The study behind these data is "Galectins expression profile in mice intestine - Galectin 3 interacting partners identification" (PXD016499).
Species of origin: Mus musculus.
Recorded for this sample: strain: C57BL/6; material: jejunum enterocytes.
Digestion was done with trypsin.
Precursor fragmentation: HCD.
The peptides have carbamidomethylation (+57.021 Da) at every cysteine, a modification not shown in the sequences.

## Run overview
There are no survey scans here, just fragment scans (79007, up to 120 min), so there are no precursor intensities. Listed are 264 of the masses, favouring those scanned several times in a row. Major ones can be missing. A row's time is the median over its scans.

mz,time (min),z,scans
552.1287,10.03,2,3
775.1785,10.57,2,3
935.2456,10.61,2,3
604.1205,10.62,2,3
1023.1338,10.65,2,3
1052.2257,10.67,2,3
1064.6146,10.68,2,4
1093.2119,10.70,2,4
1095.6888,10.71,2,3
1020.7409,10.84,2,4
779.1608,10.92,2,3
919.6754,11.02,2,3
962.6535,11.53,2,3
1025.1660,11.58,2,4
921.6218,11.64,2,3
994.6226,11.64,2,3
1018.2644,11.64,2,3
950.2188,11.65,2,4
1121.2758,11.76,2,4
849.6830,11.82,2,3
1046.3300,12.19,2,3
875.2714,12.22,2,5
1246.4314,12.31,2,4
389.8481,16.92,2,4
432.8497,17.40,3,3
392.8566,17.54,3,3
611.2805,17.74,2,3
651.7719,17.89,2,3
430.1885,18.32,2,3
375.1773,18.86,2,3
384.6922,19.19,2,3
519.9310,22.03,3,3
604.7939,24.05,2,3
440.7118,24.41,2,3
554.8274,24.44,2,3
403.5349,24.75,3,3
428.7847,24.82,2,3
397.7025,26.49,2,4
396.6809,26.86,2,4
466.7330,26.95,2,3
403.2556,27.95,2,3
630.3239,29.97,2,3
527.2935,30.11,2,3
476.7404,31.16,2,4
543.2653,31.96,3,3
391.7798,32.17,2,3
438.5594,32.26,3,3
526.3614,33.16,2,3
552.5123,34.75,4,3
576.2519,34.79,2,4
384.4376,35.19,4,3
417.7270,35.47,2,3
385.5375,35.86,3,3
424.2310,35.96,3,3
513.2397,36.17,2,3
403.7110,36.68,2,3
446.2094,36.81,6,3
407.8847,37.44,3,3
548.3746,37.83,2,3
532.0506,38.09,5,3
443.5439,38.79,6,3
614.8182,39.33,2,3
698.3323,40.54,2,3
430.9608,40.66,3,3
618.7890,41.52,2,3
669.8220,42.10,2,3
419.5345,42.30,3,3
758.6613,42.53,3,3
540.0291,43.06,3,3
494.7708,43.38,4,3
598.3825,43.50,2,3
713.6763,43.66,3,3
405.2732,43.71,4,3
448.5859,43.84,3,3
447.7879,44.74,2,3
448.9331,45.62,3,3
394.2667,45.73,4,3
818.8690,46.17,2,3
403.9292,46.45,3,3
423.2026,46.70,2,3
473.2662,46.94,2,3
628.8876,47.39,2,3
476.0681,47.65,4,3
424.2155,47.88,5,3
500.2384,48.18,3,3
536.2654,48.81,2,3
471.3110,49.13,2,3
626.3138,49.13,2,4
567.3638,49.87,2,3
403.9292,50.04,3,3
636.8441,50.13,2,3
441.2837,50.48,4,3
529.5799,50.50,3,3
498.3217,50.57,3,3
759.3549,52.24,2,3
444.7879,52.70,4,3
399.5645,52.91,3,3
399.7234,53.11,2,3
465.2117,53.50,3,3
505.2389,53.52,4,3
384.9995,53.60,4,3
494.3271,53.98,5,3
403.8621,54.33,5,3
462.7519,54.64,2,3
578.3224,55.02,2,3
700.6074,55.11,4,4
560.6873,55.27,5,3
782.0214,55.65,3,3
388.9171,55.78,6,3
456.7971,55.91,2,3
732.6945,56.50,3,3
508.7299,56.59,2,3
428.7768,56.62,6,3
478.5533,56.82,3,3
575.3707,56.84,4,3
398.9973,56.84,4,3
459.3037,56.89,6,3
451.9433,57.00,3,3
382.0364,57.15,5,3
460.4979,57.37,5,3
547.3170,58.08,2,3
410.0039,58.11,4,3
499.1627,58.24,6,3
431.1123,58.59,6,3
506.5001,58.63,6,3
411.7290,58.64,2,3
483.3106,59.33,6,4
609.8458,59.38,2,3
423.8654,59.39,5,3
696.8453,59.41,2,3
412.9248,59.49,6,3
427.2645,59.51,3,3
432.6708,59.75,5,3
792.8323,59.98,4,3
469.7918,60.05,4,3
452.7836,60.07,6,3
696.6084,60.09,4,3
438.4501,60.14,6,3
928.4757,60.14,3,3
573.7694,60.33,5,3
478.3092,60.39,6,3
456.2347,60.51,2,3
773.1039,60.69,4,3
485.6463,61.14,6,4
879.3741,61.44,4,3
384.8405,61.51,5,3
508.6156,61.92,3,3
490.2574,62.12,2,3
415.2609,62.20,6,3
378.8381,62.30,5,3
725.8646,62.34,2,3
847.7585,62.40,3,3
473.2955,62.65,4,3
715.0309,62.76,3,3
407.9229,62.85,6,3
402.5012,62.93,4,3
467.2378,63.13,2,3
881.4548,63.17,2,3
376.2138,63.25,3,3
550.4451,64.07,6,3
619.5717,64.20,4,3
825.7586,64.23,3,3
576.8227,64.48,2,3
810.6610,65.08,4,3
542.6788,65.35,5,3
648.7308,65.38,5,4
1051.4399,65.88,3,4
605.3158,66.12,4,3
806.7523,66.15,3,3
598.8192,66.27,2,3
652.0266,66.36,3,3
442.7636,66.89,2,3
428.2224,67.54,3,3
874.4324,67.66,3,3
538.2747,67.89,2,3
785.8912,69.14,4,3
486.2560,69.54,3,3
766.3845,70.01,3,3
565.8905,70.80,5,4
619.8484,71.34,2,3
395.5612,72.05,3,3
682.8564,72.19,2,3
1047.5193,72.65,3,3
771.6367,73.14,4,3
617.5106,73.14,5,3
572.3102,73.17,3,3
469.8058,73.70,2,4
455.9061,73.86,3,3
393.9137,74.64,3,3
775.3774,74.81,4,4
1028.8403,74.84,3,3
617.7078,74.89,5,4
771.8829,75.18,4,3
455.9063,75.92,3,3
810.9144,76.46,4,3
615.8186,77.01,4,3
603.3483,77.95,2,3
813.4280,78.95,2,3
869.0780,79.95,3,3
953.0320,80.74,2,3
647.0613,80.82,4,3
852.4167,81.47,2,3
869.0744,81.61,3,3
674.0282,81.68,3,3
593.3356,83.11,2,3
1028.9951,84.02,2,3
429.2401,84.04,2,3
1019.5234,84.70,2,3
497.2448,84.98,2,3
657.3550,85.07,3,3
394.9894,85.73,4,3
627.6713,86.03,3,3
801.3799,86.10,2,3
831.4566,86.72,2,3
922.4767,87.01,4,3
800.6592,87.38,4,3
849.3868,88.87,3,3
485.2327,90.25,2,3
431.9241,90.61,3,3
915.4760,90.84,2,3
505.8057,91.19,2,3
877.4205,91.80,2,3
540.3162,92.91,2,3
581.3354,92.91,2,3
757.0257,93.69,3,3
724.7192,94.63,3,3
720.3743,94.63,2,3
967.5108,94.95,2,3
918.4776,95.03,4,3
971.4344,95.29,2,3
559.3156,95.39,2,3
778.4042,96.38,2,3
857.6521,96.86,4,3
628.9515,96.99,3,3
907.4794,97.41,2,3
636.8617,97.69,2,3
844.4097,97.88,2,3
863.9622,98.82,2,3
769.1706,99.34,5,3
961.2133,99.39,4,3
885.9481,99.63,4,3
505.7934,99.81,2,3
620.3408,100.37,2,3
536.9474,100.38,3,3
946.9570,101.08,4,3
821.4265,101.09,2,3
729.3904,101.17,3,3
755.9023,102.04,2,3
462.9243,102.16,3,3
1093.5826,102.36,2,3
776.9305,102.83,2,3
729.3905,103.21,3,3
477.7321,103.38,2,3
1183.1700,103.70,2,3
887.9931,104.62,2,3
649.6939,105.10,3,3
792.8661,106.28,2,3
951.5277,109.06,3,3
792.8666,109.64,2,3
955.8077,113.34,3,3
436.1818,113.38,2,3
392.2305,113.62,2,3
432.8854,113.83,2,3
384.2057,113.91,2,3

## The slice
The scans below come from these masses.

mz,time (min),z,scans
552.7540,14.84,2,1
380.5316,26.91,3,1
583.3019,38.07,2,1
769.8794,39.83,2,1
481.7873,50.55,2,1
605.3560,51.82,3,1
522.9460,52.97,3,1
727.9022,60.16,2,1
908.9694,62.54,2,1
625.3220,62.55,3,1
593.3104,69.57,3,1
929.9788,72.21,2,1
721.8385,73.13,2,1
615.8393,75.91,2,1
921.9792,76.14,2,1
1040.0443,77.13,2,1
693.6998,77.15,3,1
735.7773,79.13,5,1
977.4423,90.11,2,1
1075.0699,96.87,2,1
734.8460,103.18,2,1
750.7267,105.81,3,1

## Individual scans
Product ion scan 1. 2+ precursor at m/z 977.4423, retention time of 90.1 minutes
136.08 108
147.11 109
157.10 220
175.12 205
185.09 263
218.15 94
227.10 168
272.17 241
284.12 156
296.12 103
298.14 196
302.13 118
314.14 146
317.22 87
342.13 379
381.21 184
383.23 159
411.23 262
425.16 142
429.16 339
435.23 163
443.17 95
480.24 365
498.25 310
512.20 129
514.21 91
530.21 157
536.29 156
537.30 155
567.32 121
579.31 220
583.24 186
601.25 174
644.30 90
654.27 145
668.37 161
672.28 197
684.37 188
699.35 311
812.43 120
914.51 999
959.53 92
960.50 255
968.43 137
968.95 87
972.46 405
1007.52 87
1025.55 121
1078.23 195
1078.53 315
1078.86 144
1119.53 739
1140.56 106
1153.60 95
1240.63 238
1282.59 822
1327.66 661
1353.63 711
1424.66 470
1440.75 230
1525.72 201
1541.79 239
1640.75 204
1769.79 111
Annotation: {"136.08": "Imm-Y", "157.10": "a2", "175.12": "y1", "185.09": "b2", "227.10": "internal PE", "272.17": "y2", "296.12": "b3-H2O", "314.14": "b3", "342.13": "internal PED", "429.16": "b4", "435.23": "y3", "443.17": "internal PEDT", "512.20": "b5-H2O", "514.21": "internal PEDTA", "530.21": "b5", "536.29": "y4", "583.24": "b6-H2O", "601.25": "b6", "654.27": "b7-H2O", "672.28": "b7", "699.35": "y5", "812.43": "y6", "968.43": "parent-H2O 2+", "972.46": "y7", "1119.53": "y8", "1282.59": "y9", "1353.63": "y10", "1424.66": "y11", "1525.72": "y12", "1640.75": "y13", "1769.79": "y14"}
Proposed peptides:
#1 SPEDTAAYFCIYTYPR (confidence 99%)

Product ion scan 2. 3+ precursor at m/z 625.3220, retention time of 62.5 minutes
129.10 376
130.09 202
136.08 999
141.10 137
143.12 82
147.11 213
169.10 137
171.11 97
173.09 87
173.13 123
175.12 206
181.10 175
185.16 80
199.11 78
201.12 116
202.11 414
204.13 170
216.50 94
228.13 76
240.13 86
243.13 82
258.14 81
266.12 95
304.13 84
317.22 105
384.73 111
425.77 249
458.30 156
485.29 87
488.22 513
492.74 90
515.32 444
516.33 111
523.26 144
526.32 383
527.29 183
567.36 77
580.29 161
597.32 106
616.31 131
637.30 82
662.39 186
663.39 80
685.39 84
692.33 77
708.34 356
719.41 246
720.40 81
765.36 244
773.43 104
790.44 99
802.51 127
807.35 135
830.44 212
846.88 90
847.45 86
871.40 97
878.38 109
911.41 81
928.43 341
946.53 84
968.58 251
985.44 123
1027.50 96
Annotation: none made
Proposed peptides: unidentified

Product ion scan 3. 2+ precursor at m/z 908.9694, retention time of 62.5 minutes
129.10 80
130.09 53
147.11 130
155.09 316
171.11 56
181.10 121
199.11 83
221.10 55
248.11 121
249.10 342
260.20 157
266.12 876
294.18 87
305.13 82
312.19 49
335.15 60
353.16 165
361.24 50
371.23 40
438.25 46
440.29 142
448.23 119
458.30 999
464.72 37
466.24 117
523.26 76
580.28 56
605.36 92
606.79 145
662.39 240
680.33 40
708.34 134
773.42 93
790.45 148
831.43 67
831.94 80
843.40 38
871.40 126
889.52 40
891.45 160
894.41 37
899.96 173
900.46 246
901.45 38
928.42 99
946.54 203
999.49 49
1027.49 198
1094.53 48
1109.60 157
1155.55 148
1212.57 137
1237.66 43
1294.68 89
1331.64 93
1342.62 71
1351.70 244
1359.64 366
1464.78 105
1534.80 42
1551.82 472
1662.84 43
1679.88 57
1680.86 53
Annotation: {"129.10": "y1-H2O", "130.09": "y1-NH3", "147.11": "y1", "171.11": "internal LG", "181.10": "internal PT-H2O", "199.11": "internal PT", "248.11": "b2-H2O", "249.10": "b2-NH3", "260.20": "y2", "266.12": "b2", "294.18": "internal PTI-H2O", "312.19": "internal PTI", "335.15": "b3-H2O", "353.16": "b3", "361.24": "y3", "438.25": "a4", "440.29": "y4-H2O", "448.23": "b4-H2O", "458.30": "y4", "464.72": "b9 2+", "466.24": "b4", "523.26": "b5", "580.28": "b6", "605.36": "y5", "606.79": "b12 2+", "662.39": "y6", "708.34": "b7", "773.42": "y7-NH3", "790.45": "y7", "831.43": "y16-H2O 2+", "831.94": "y16-H2O 2+ isotope", "871.40": "b8", "889.52": "y8", "899.96": "parent-H2O 2+", "900.46": "parent-NH3 2+", "928.42": "b9", "946.54": "y9", "999.49": "a10", "1027.49": "b10", "1109.60": "y10", "1155.55": "b11", "1212.57": "b12", "1237.66": "y11", "1294.68": "y12", "1331.64": "a13", "1342.62": "b13-NH3", "1351.70": "y13", "1359.64": "b13", "1464.78": "y14", "1534.80": "y15-NH3", "1551.82": "y15", "1662.84": "y16-NH3", "1679.88": "y16"}
Proposed peptides:
#1 HQSLGGQYGVQGFPTIK (confidence 99%)

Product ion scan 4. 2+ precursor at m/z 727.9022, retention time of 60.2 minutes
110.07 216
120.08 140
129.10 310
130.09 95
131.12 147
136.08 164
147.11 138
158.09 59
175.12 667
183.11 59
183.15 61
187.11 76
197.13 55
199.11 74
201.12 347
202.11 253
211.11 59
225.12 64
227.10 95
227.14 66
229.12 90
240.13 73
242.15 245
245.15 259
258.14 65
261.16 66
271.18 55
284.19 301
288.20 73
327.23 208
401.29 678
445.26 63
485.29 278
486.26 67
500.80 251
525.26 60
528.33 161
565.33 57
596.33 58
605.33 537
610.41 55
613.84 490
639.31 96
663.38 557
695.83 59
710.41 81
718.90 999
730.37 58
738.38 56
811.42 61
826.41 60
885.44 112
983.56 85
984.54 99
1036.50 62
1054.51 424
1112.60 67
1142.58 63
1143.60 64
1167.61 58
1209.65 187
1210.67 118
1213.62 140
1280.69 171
Annotation: {"158.09": "y1-NH3", "175.12": "y1", "197.13": "internal VP", "199.11": "internal PE-CO", "201.12": "a2", "211.11": "b2-H2O", "227.10": "internal PE", "229.12": "b2", "271.18": "y2-NH3", "288.20": "y2", "401.29": "y3", "485.29": "internal SLRQ", "500.80": "y8 2+", "605.33": "y10-NH3 2+", "613.84": "y10 2+", "663.38": "y11 2+", "718.90": "parent-H2O 2+", "811.42": "b7", "983.56": "y8-NH3", "1036.50": "b9-H2O", "1054.51": "b9", "1112.60": "y9-NH3", "1167.61": "b10", "1209.65": "y10-NH3", "1280.69": "b11"}
Proposed peptides:
#1 EVPESLRQDLLR (confidence 99%)
Likely co-fragmented peptide: LQAGTVFVNTYNK (2+, m/z 727.89): y1 147.11, b2 242.15, y2 261.16, y4 525.26, y5 639.31, y6 738.38, y10 1142.58, y11 1213.62

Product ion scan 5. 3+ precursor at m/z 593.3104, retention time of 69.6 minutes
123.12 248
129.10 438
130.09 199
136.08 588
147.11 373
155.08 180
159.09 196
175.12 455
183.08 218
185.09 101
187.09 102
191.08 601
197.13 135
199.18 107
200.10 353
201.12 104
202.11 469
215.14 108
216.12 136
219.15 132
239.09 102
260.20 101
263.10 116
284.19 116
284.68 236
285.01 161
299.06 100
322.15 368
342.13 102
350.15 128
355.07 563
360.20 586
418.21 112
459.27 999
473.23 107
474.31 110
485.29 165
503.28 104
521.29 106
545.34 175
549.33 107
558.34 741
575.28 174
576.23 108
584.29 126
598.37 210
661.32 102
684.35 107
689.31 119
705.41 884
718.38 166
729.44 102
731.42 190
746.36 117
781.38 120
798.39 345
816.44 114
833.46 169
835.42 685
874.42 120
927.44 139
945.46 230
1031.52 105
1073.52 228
Annotation: {"136.08": "Imm-Y", "175.12": "y1", "183.08": "b2-NH3", "200.10": "b2", "360.20": "y3", "459.27": "y4", "473.23": "b8 2+", "521.29": "b5", "558.34": "y5", "684.35": "b6", "705.41": "y6", "798.39": "b7", "816.44": "y7-NH3", "833.46": "y7", "945.46": "b8", "1073.52": "b9"}
Proposed peptides:
#1 AQLAHYNFQFVVGQR (confidence 99%)

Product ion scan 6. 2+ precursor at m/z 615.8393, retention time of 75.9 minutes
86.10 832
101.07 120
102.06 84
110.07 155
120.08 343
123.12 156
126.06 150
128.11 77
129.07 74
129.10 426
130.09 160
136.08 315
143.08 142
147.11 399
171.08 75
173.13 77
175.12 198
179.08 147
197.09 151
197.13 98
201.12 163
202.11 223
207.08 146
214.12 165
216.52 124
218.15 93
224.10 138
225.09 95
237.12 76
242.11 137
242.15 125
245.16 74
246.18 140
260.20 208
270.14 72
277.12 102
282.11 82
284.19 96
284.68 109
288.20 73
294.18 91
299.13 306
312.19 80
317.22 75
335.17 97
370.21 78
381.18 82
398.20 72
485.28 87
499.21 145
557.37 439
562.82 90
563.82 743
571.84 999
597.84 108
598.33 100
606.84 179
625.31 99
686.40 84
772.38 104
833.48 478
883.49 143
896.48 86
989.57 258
Annotation: {"86.10": "Imm-L/I", "101.07": "Imm-Q", "102.06": "Imm-E", "120.08": "Imm-F", "129.10": "y1-H2O", "130.09": "y1-NH3", "143.08": "a1", "147.11": "y1", "171.08": "b1", "214.12": "a2", "224.10": "b2-H2O", "225.09": "b2-NH3", "242.11": "b2", "246.18": "y2", "282.11": "b3-NH3", "294.18": "internal PTI-H2O", "299.13": "b3", "312.19": "internal PTI", "370.21": "a4", "381.18": "b4-NH3", "398.20": "b4", "557.37": "y5", "686.40": "y6", "833.48": "y7", "989.57": "y9"}
Proposed peptides:
#1 [Acetyl]-QAGVFEPTIVK (confidence 65%)

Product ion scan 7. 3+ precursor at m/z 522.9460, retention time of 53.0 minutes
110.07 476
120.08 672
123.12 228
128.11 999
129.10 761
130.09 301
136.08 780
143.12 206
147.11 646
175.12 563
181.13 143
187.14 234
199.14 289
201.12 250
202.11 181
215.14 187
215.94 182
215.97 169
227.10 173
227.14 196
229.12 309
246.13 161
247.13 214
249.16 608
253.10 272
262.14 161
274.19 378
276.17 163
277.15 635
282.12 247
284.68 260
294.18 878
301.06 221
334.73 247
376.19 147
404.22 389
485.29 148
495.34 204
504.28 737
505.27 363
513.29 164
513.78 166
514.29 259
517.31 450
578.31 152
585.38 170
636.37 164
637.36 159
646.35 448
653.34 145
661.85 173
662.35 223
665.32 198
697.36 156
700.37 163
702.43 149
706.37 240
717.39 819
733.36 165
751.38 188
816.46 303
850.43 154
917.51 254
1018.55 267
Annotation: {"110.07": "Imm-H", "128.11": "a1", "175.12": "y1", "199.14": "a2", "227.14": "b2", "376.19": "b7 2+", "404.22": "y3", "517.31": "y4", "578.31": "y10 2+", "646.35": "y5", "661.85": "y12-H2O 2+", "662.35": "y12-NH3 2+", "697.36": "y13-H2O 2+", "700.37": "y6-NH3", "706.37": "y13 2+", "717.39": "y6", "733.36": "b7-H2O", "751.38": "b7", "816.46": "y7", "850.43": "b8", "917.51": "y8", "1018.55": "y9"}
Proposed peptides:
#1 [Acetyl]-LAQGHTTVAELTQR (confidence 80%)

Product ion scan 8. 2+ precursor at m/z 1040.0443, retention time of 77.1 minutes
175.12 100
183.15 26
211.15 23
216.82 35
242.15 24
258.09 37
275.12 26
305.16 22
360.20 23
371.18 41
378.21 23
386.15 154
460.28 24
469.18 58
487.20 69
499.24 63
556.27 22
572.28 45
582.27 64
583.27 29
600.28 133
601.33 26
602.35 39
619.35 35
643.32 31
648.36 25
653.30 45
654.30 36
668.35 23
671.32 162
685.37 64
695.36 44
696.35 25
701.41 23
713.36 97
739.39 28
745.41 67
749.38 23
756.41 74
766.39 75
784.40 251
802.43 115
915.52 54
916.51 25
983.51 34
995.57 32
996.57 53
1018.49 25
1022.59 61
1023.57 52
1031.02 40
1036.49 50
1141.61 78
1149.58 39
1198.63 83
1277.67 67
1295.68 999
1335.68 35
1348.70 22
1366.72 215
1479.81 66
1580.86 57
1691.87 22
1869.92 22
Annotation: {"183.15": "a2", "211.15": "b2", "258.09": "internal PC", "371.18": "b3", "386.15": "internal PCQ", "460.28": "y4", "487.20": "internal PCQT", "499.24": "b4", "572.28": "a5", "582.27": "b5-H2O", "583.27": "b5-NH3", "600.28": "b5", "648.36": "y6", "671.32": "internal PCQTLA", "685.37": "a6", "695.36": "b6-H2O", "696.35": "b6-NH3", "713.36": "b6", "745.41": "y7", "756.41": "a7", "766.39": "b7-H2O", "784.40": "b7", "802.43": "y8", "915.52": "y9", "983.51": "y19 2+", "1018.49": "b10-NH3", "1141.61": "y11", "1198.63": "y12", "1277.67": "b12", "1295.68": "y13", "1348.70": "y14-H2O", "1366.72": "y14", "1479.81": "y15", "1580.86": "y16", "1691.87": "y17-NH3"}
Proposed peptides:
#1 LPCQTLAPGPELGPSTAELK (confidence 99%)

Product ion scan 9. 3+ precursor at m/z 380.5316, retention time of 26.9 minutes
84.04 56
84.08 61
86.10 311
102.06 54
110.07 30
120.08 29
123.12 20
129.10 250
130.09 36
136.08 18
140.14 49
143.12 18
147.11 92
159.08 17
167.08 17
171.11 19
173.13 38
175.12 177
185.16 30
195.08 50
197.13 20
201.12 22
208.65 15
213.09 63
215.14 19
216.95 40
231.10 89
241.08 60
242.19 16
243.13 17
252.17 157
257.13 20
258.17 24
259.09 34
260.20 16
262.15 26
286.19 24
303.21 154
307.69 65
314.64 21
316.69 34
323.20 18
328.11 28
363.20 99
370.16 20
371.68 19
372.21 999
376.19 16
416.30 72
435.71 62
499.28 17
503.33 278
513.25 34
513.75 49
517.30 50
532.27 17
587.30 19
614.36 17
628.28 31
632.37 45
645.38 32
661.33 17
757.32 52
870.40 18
Annotation: {"84.04": "Imm-E-H2O", "86.10": "Imm-L/I", "102.06": "Imm-E", "110.07": "Imm-H", "143.12": "a2", "171.11": "b2", "175.12": "y1", "242.19": "a3", "252.17": "b3-H2O", "257.13": "y4 2+", "314.64": "y5 2+", "370.16": "y6-H2O 2+", "376.19": "y3", "435.71": "y7 2+", "513.25": "y4", "513.75": "y9 2+", "628.28": "y5", "757.32": "y6", "870.40": "y7"}
Proposed peptides:
#1 LGVIEDHSNR (confidence 99%)

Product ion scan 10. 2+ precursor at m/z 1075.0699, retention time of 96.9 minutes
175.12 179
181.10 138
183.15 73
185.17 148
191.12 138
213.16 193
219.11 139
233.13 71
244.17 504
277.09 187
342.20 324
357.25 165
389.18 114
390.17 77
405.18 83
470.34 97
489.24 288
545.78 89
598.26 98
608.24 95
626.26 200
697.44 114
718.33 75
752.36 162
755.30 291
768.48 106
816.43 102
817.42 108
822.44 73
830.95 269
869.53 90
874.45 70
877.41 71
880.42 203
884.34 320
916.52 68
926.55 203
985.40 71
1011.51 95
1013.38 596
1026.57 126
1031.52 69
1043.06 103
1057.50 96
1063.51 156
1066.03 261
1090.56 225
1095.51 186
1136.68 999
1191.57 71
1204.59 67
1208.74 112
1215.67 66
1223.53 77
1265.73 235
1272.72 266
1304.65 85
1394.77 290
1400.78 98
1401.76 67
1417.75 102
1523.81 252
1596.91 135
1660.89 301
Annotation: {"185.17": "a2", "213.16": "b2", "244.17": "y2", "342.20": "b3", "357.25": "y3", "389.18": "internal PYQ", "390.17": "internal LEM[Oxidation]", "470.34": "y4", "489.24": "b4", "822.44": "y15-NH3 2+", "830.95": "y15 2+", "877.41": "b7", "1043.06": "parent-CH4SO 2+", "1272.72": "y12", "1400.78": "y13", "1596.91": "y15-CH4SO", "1660.89": "y15"}
Proposed peptides:
#1 VLEM[Oxidation]PYQGGELSM[Oxidation]VILLPK (confidence 90%)

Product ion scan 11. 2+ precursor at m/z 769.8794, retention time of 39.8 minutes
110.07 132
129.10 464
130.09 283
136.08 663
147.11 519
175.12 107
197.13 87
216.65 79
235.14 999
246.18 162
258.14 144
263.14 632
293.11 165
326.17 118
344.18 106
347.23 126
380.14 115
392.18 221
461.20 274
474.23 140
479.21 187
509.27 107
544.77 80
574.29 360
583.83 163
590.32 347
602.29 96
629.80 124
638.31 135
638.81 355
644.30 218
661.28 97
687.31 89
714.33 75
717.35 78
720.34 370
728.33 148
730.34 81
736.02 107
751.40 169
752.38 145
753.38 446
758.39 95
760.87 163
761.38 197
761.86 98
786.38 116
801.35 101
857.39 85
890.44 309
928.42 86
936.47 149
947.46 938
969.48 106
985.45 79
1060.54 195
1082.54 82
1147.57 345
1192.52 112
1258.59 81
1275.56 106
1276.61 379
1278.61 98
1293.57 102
Annotation: {"110.07": "Imm-H", "129.10": "y1-H2O", "130.09": "y1-NH3", "136.08": "Imm-Y", "147.11": "y1", "235.14": "a2", "246.18": "y2", "258.14": "internal SIG", "263.14": "b2", "293.11": "internal YE", "347.23": "y3", "380.14": "internal YES", "392.18": "b3", "461.20": "b4-H2O", "474.23": "y9 2+", "479.21": "b4", "574.29": "y11 2+", "590.32": "y6", "629.80": "y12-H2O 2+", "638.81": "y12 2+", "720.34": "y13 2+", "753.38": "y7", "758.39": "a7", "760.87": "parent-H2O 2+", "761.38": "parent-H2O 2+ isotope", "786.38": "b7", "890.44": "y8", "947.46": "y9", "1060.54": "y10", "1147.57": "y11", "1192.52": "b11", "1275.56": "b12-H2O", "1276.61": "y12", "1293.57": "b12"}
Proposed peptides:
#1 VYESIGHYGGETVK (confidence 99%)

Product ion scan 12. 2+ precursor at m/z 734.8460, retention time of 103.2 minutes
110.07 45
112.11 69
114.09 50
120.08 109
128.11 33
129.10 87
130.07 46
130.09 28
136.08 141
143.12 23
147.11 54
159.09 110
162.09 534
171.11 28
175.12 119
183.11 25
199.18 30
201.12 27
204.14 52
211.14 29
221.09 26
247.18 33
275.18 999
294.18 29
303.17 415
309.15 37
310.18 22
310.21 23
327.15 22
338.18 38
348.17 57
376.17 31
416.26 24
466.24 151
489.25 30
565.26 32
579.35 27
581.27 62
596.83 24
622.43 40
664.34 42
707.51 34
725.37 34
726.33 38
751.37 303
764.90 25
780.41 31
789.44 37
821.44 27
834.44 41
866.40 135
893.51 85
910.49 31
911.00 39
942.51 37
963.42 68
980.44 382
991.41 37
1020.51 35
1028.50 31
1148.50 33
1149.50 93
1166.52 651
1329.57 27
Annotation: {"112.11": "a1", "136.08": "Imm-Y", "143.12": "internal GL-CO", "159.09": "Imm-W", "171.11": "internal GL", "175.12": "y1", "275.18": "a2", "303.17": "b2", "338.18": "y2", "466.24": "y3", "489.25": "b3", "581.27": "y4", "726.33": "parent-NH3 2+", "751.37": "y6", "866.40": "y7", "963.42": "y8-NH3", "980.44": "y8", "1149.50": "y9-NH3", "1166.52": "y9", "1329.57": "y10"}
Proposed peptides:
#1 [Delta:H(2)C(2)]-IYWNDGLDQYR (confidence 80%)

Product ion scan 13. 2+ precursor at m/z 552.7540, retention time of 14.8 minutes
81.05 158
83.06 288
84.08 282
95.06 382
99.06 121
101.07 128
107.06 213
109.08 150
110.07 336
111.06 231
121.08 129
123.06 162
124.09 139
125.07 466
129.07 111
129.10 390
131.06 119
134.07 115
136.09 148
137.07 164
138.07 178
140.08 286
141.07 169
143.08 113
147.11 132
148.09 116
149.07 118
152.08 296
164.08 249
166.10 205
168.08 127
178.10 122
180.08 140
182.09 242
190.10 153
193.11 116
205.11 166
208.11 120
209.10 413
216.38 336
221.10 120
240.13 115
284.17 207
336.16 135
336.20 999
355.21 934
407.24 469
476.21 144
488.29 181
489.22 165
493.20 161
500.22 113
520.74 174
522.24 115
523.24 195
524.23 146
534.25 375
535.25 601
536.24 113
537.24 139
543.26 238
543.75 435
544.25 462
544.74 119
Annotation: {"84.08": "Imm-K-NH3", "110.07": "Imm-H", "129.10": "y1-H2O", "147.11": "y1", "240.13": "b2-H2O", "284.17": "y2", "543.75": "parent-H2O 2+", "544.25": "parent-NH3 2+"}
Proposed peptides:
#1 KEVSM[Oxidation]DDHK (confidence 85%)

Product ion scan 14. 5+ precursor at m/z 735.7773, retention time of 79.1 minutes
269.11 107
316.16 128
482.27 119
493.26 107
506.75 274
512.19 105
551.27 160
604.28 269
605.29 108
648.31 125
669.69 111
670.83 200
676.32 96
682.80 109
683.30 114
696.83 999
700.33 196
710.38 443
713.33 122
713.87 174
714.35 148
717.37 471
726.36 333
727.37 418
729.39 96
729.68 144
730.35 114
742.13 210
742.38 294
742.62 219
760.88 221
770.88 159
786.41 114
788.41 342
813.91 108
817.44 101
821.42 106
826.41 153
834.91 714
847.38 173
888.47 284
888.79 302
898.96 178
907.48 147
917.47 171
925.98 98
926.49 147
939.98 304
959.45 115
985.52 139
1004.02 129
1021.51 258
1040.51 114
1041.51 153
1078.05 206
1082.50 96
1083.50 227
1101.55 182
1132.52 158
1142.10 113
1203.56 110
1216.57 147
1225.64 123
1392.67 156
Annotation: {"482.27": "b4", "506.75": "y9 2+", "604.28": "y5", "648.31": "y12 2+", "669.69": "y18 3+", "670.83": "b11 2+", "696.83": "y13 2+", "710.38": "b6", "717.37": "y6", "727.37": "b12 2+", "760.88": "y14 2+", "770.88": "b13 2+", "788.41": "y7", "817.44": "y15 2+", "826.41": "b14-NH3 2+", "834.91": "b14 2+", "888.47": "b23 3+", "898.96": "y16 2+", "917.47": "b24 3+", "939.98": "b16 2+", "1004.02": "y18 2+", "1021.51": "b17 2+", "1078.05": "b18 2+", "1142.10": "b19 2+", "1392.67": "y13"}
Proposed peptides:
#1 RLPDLDTREEDLSQPLYIKPPADSHALGEWGR (confidence 99%)

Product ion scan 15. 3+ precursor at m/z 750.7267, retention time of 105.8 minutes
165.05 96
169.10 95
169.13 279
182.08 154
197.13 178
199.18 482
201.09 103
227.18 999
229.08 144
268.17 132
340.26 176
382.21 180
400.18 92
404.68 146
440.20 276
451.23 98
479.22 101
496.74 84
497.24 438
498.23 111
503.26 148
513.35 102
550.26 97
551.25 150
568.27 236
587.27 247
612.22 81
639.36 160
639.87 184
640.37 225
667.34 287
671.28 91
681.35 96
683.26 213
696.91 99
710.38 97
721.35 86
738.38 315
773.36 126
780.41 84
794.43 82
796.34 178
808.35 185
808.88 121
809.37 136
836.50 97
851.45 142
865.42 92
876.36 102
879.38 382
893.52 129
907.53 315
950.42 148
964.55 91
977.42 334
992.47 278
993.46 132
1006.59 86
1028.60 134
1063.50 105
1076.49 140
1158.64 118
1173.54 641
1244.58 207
Annotation: {"182.08": "y1", "199.18": "a2", "227.18": "b2", "268.17": "internal IPG", "340.26": "b3", "382.21": "internal PGIN", "400.18": "internal GIND", "451.23": "internal EHAL", "497.24": "internal PGIND", "503.26": "y4", "568.27": "internal PGINDA", "587.27": "y10 2+", "907.53": "b9", "977.42": "y8", "1006.59": "b10", "1076.49": "y9", "1173.54": "y10", "1244.58": "y11"}
Proposed peptides:
#1 ILIPGINDAVAPVTDEEHALY (confidence 99%)

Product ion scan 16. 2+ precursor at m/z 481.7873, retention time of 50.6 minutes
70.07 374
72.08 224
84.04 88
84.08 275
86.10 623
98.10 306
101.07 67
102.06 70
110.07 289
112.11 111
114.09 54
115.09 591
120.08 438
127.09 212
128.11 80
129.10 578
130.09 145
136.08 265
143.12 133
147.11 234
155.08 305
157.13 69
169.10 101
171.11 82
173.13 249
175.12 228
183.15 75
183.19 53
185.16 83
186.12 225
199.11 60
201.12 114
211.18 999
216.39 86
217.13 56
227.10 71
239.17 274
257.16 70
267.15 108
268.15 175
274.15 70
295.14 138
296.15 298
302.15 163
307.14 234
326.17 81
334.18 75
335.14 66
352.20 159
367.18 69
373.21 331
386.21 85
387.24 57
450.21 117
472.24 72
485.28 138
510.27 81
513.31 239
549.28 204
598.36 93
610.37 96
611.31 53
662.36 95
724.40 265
Annotation: {"70.07": "Imm-P", "72.08": "Imm-V", "84.04": "Imm-E-H2O", "84.08": "Imm-K-NH3", "86.10": "Imm-L/I", "102.06": "Imm-E", "110.07": "Imm-H", "112.11": "a1", "129.10": "y1-H2O", "130.09": "y1-NH3", "147.11": "y1", "211.18": "a2", "239.17": "b2", "352.20": "internal LTH", "373.21": "y3", "510.27": "y4", "611.31": "y5", "724.40": "y6"}
Proposed peptides:
#1 [Delta:H(2)C(2)]-LVLTHPEK (confidence 70%)

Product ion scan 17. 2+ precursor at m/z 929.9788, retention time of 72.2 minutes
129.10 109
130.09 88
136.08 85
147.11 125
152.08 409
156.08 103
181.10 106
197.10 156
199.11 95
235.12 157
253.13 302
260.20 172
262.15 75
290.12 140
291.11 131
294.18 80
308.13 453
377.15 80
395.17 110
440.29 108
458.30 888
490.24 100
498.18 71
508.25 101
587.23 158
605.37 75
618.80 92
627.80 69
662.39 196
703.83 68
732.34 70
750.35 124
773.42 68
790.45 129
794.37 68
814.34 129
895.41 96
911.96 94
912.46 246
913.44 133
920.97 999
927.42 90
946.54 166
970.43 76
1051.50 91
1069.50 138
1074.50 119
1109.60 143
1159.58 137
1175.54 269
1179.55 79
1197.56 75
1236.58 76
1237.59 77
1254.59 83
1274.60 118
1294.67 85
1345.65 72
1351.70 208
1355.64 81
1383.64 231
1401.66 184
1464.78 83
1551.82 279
Compared with scan 3, this peptide measures about 42.02 Da heavier. The peaks in common include that scan's y6, y7, y9, y10, y12, y13, y14 and y15. Shifted by that mass: that scan's b2 to 308.13, b3 to 395.17, b4 to 508.25, b7 to 750.35, b9 to 970.43.
Annotation: {"129.10": "y1-H2O", "130.09": "y1-NH3", "136.08": "Imm-Y", "147.11": "y1", "152.08": "a1", "181.10": "internal PT-H2O", "199.11": "internal PT", "260.20": "y2", "290.12": "b2-H2O", "291.11": "b2-NH3", "308.13": "b2", "377.15": "b3-H2O", "395.17": "b3", "440.29": "y4-H2O", "458.30": "y4", "490.24": "b4-H2O", "508.25": "b4", "605.37": "y5", "618.80": "b12-H2O 2+", "627.80": "b12 2+", "662.39": "y6", "732.34": "b7-H2O", "750.35": "b7", "773.42": "y7-NH3", "790.45": "y7", "895.41": "b8-H2O", "920.97": "parent-H2O 2+", "946.54": "y9", "970.43": "b9", "1051.50": "b10-H2O", "1069.50": "b10", "1109.60": "y10", "1179.55": "b11-H2O", "1197.56": "b11", "1236.58": "b12-H2O", "1237.59": "b12-H2O isotope", "1254.59": "b12", "1294.67": "y12", "1351.70": "y13", "1383.64": "b13-H2O", "1401.66": "b13", "1464.78": "y14", "1551.82": "y15"}
Proposed peptides:
#1 [Acetyl]-HQSLGGQYGVQGFPTIK (confidence 55%)

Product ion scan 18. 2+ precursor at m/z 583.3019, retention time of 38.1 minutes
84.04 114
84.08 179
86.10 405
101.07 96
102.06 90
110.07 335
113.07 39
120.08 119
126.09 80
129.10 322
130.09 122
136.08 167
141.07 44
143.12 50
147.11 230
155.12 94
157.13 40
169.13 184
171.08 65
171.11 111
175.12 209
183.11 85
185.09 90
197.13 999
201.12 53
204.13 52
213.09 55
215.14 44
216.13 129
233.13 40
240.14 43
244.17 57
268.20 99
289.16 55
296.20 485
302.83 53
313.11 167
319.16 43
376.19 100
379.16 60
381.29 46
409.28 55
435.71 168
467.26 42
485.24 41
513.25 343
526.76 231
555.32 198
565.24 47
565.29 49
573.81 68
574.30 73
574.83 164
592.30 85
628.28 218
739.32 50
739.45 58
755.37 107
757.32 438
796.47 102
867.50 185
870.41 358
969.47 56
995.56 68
Against scan 9, this peptide measures about 26.02 Da heavier. Recurring here: that scan's y1, y3, y4, y5, y6, y7 and y7 2+. Shifted by that mass: scan 9's b2 to 197.13.
Annotation: {"84.04": "Imm-E-H2O", "86.10": "Imm-L/I", "102.06": "Imm-E", "110.07": "Imm-H", "169.13": "a2", "175.12": "y1", "197.13": "b2", "268.20": "a3", "289.16": "y2", "296.20": "b3", "376.19": "y3", "379.16": "y6 2+", "381.29": "a4", "409.28": "b4", "435.71": "y7 2+", "485.24": "y8 2+", "513.25": "y4", "628.28": "y5", "739.32": "y6-H2O", "757.32": "y6", "870.41": "y7", "969.47": "y8"}
Proposed peptides:
#1 [Delta:H(2)C(2)]-LGVIEDHSNR (confidence 65%)

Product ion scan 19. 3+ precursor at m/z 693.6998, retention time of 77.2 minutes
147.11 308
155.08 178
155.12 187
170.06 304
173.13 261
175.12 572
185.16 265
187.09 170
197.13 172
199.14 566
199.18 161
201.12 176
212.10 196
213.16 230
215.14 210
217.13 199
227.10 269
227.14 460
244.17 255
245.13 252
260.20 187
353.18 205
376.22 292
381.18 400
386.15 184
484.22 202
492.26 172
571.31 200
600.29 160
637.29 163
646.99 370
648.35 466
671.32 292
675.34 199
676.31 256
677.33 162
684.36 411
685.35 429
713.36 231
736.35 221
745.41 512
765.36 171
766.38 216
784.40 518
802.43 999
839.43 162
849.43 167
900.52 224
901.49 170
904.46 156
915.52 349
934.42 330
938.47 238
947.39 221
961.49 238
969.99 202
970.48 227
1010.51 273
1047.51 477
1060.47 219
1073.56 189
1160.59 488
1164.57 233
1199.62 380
The same neutral mass as scan 8, in a different charge state and at about the same time. The peaks in common include that scan's b5, b6, b7, y6, y7, y8 and y9.
Annotation: {"147.11": "y1", "260.20": "y2", "381.18": "internal PGPE", "386.15": "internal PCQ", "571.31": "y11 2+", "600.29": "b5", "648.35": "y6", "671.32": "internal PCQTLA", "675.34": "y14-NH3 2+", "713.36": "b6", "745.41": "y7", "766.38": "b7-H2O", "784.40": "b7", "802.43": "y8", "915.52": "y9", "938.47": "b9", "1164.57": "b11"}
Proposed peptides:
#1 LPCQTLAPGPELGPSTAELK (confidence 99%)

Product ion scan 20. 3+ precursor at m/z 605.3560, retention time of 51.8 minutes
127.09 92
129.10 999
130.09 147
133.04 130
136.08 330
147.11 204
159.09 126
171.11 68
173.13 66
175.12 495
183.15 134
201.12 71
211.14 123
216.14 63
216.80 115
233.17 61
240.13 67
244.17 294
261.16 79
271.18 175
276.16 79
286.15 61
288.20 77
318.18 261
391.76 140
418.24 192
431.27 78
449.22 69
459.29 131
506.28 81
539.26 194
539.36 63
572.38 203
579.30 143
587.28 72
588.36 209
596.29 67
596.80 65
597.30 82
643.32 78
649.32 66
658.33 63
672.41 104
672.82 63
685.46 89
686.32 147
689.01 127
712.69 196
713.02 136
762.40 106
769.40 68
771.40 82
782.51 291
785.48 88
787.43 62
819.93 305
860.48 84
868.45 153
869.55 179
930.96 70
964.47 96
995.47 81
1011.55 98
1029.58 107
Annotation: {"129.10": "y1-H2O", "130.09": "y1-NH3", "133.04": "Imm-C(cam)", "147.11": "y1", "244.17": "y2", "391.76": "y7 2+", "459.29": "y4", "506.28": "y9-H2O 2+", "539.36": "internal PIISK", "572.38": "y5", "685.46": "y6", "782.51": "y7", "785.48": "b7", "869.55": "y8", "1029.58": "y9"}
Proposed peptides:
#1 IKELTSICSPIISKPK (confidence 99%)

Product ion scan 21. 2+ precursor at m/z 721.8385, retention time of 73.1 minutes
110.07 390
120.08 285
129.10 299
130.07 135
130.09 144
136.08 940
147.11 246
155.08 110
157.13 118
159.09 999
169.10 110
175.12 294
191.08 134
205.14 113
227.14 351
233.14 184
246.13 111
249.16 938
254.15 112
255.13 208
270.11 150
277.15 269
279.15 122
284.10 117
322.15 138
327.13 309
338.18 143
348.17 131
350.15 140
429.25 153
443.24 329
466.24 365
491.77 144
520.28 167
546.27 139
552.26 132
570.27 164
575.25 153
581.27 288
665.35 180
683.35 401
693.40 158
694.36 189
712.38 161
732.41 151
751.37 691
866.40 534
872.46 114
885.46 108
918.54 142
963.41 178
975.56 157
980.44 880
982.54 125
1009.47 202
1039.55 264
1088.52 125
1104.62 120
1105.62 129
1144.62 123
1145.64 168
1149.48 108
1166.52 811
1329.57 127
Annotation: {"136.08": "Imm-Y", "159.09": "Imm-W", "175.12": "y1", "249.16": "a2", "277.15": "b2", "338.18": "y2", "466.24": "y3", "575.25": "y9-NH3 2+", "581.27": "y4", "751.37": "y6", "866.40": "y7", "963.41": "y8-NH3", "980.44": "y8", "1166.52": "y9", "1329.57": "y10"}
Proposed peptides:
#1 IYWNDGLDQYR (confidence 99%)

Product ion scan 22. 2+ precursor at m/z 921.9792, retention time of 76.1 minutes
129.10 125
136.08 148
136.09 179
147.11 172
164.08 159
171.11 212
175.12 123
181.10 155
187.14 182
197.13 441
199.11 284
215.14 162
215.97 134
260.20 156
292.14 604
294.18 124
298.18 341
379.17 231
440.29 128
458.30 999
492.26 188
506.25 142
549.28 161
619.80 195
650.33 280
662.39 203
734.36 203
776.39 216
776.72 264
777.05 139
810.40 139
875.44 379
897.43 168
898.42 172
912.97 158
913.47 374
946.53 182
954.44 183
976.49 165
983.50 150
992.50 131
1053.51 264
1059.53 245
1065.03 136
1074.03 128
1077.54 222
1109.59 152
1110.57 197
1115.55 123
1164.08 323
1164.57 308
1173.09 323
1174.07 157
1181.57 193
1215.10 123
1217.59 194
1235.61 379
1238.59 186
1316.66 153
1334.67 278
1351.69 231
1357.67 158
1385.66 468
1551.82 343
Relative to scan 3, the neutral mass is about 26.02 Da heavier. Recurring here: scan 3's y1, y2, y4, y6, y9, y10, y13 and y15. Moved by the same mass: that scan's b2 to 292.14, b3 to 379.17, b4 to 492.26, b5 to 549.28, b7 to 734.36.
Annotation: {"129.10": "y1-H2O", "136.08": "Imm-Y", "136.09": "a1", "147.11": "y1", "164.08": "b1", "171.11": "internal LG", "181.10": "internal PT-H2O", "187.14": "internal TI-CO", "197.13": "internal TI-H2O", "199.11": "internal PT", "215.14": "internal TI", "260.20": "y2", "292.14": "b2", "379.17": "b3", "440.29": "y4-H2O", "458.30": "y4", "492.26": "b4", "549.28": "b5", "619.80": "b12 2+", "662.39": "y6", "734.36": "b7", "897.43": "b8", "912.97": "parent-H2O 2+", "913.47": "parent-NH3 2+", "946.53": "y9", "954.44": "b9", "1053.51": "b10", "1109.59": "y10", "1181.57": "b11", "1238.59": "b12", "1334.67": "y13-NH3", "1351.69": "y13", "1357.67": "a13", "1385.66": "b13", "1551.82": "y15"}
Proposed peptides:
#1 [Delta:H(2)C(2)]-HQSLGGQYGVQGFPTIK (confidence 70%)

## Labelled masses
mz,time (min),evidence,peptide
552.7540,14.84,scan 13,KEVSM[Oxidation]DDHK
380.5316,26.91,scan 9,LGVIEDHSNR
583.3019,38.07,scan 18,[Delta:H(2)C(2)]-LGVIEDHSNR (uncertain)
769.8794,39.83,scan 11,VYESIGHYGGETVK
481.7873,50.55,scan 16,[Delta:H(2)C(2)]-LVLTHPEK (uncertain)
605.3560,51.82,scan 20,IKELTSICSPIISKPK
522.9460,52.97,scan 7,[Acetyl]-LAQGHTTVAELTQR (uncertain)
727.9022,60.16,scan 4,EVPESLRQDLLR
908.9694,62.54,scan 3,HQSLGGQYGVQGFPTIK
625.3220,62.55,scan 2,unknown
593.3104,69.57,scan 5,AQLAHYNFQFVVGQR
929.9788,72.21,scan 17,[Acetyl]-HQSLGGQYGVQGFPTIK (uncertain)
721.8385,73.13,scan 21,IYWNDGLDQYR
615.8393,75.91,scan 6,[Acetyl]-QAGVFEPTIVK (uncertain)
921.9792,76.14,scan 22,[Delta:H(2)C(2)]-HQSLGGQYGVQGFPTIK (uncertain)
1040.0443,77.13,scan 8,LPCQTLAPGPELGPSTAELK
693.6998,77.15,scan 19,LPCQTLAPGPELGPSTAELK
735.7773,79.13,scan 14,RLPDLDTREEDLSQPLYIKPPADSHALGEWGR
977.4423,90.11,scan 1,SPEDTAAYFCIYTYPR
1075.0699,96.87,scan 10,VLEM[Oxidation]PYQGGELSM[Oxidation]VILLPK
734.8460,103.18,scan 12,[Delta:H(2)C(2)]-IYWNDGLDQYR (uncertain)
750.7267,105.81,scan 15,ILIPGINDAVAPVTDEEHALY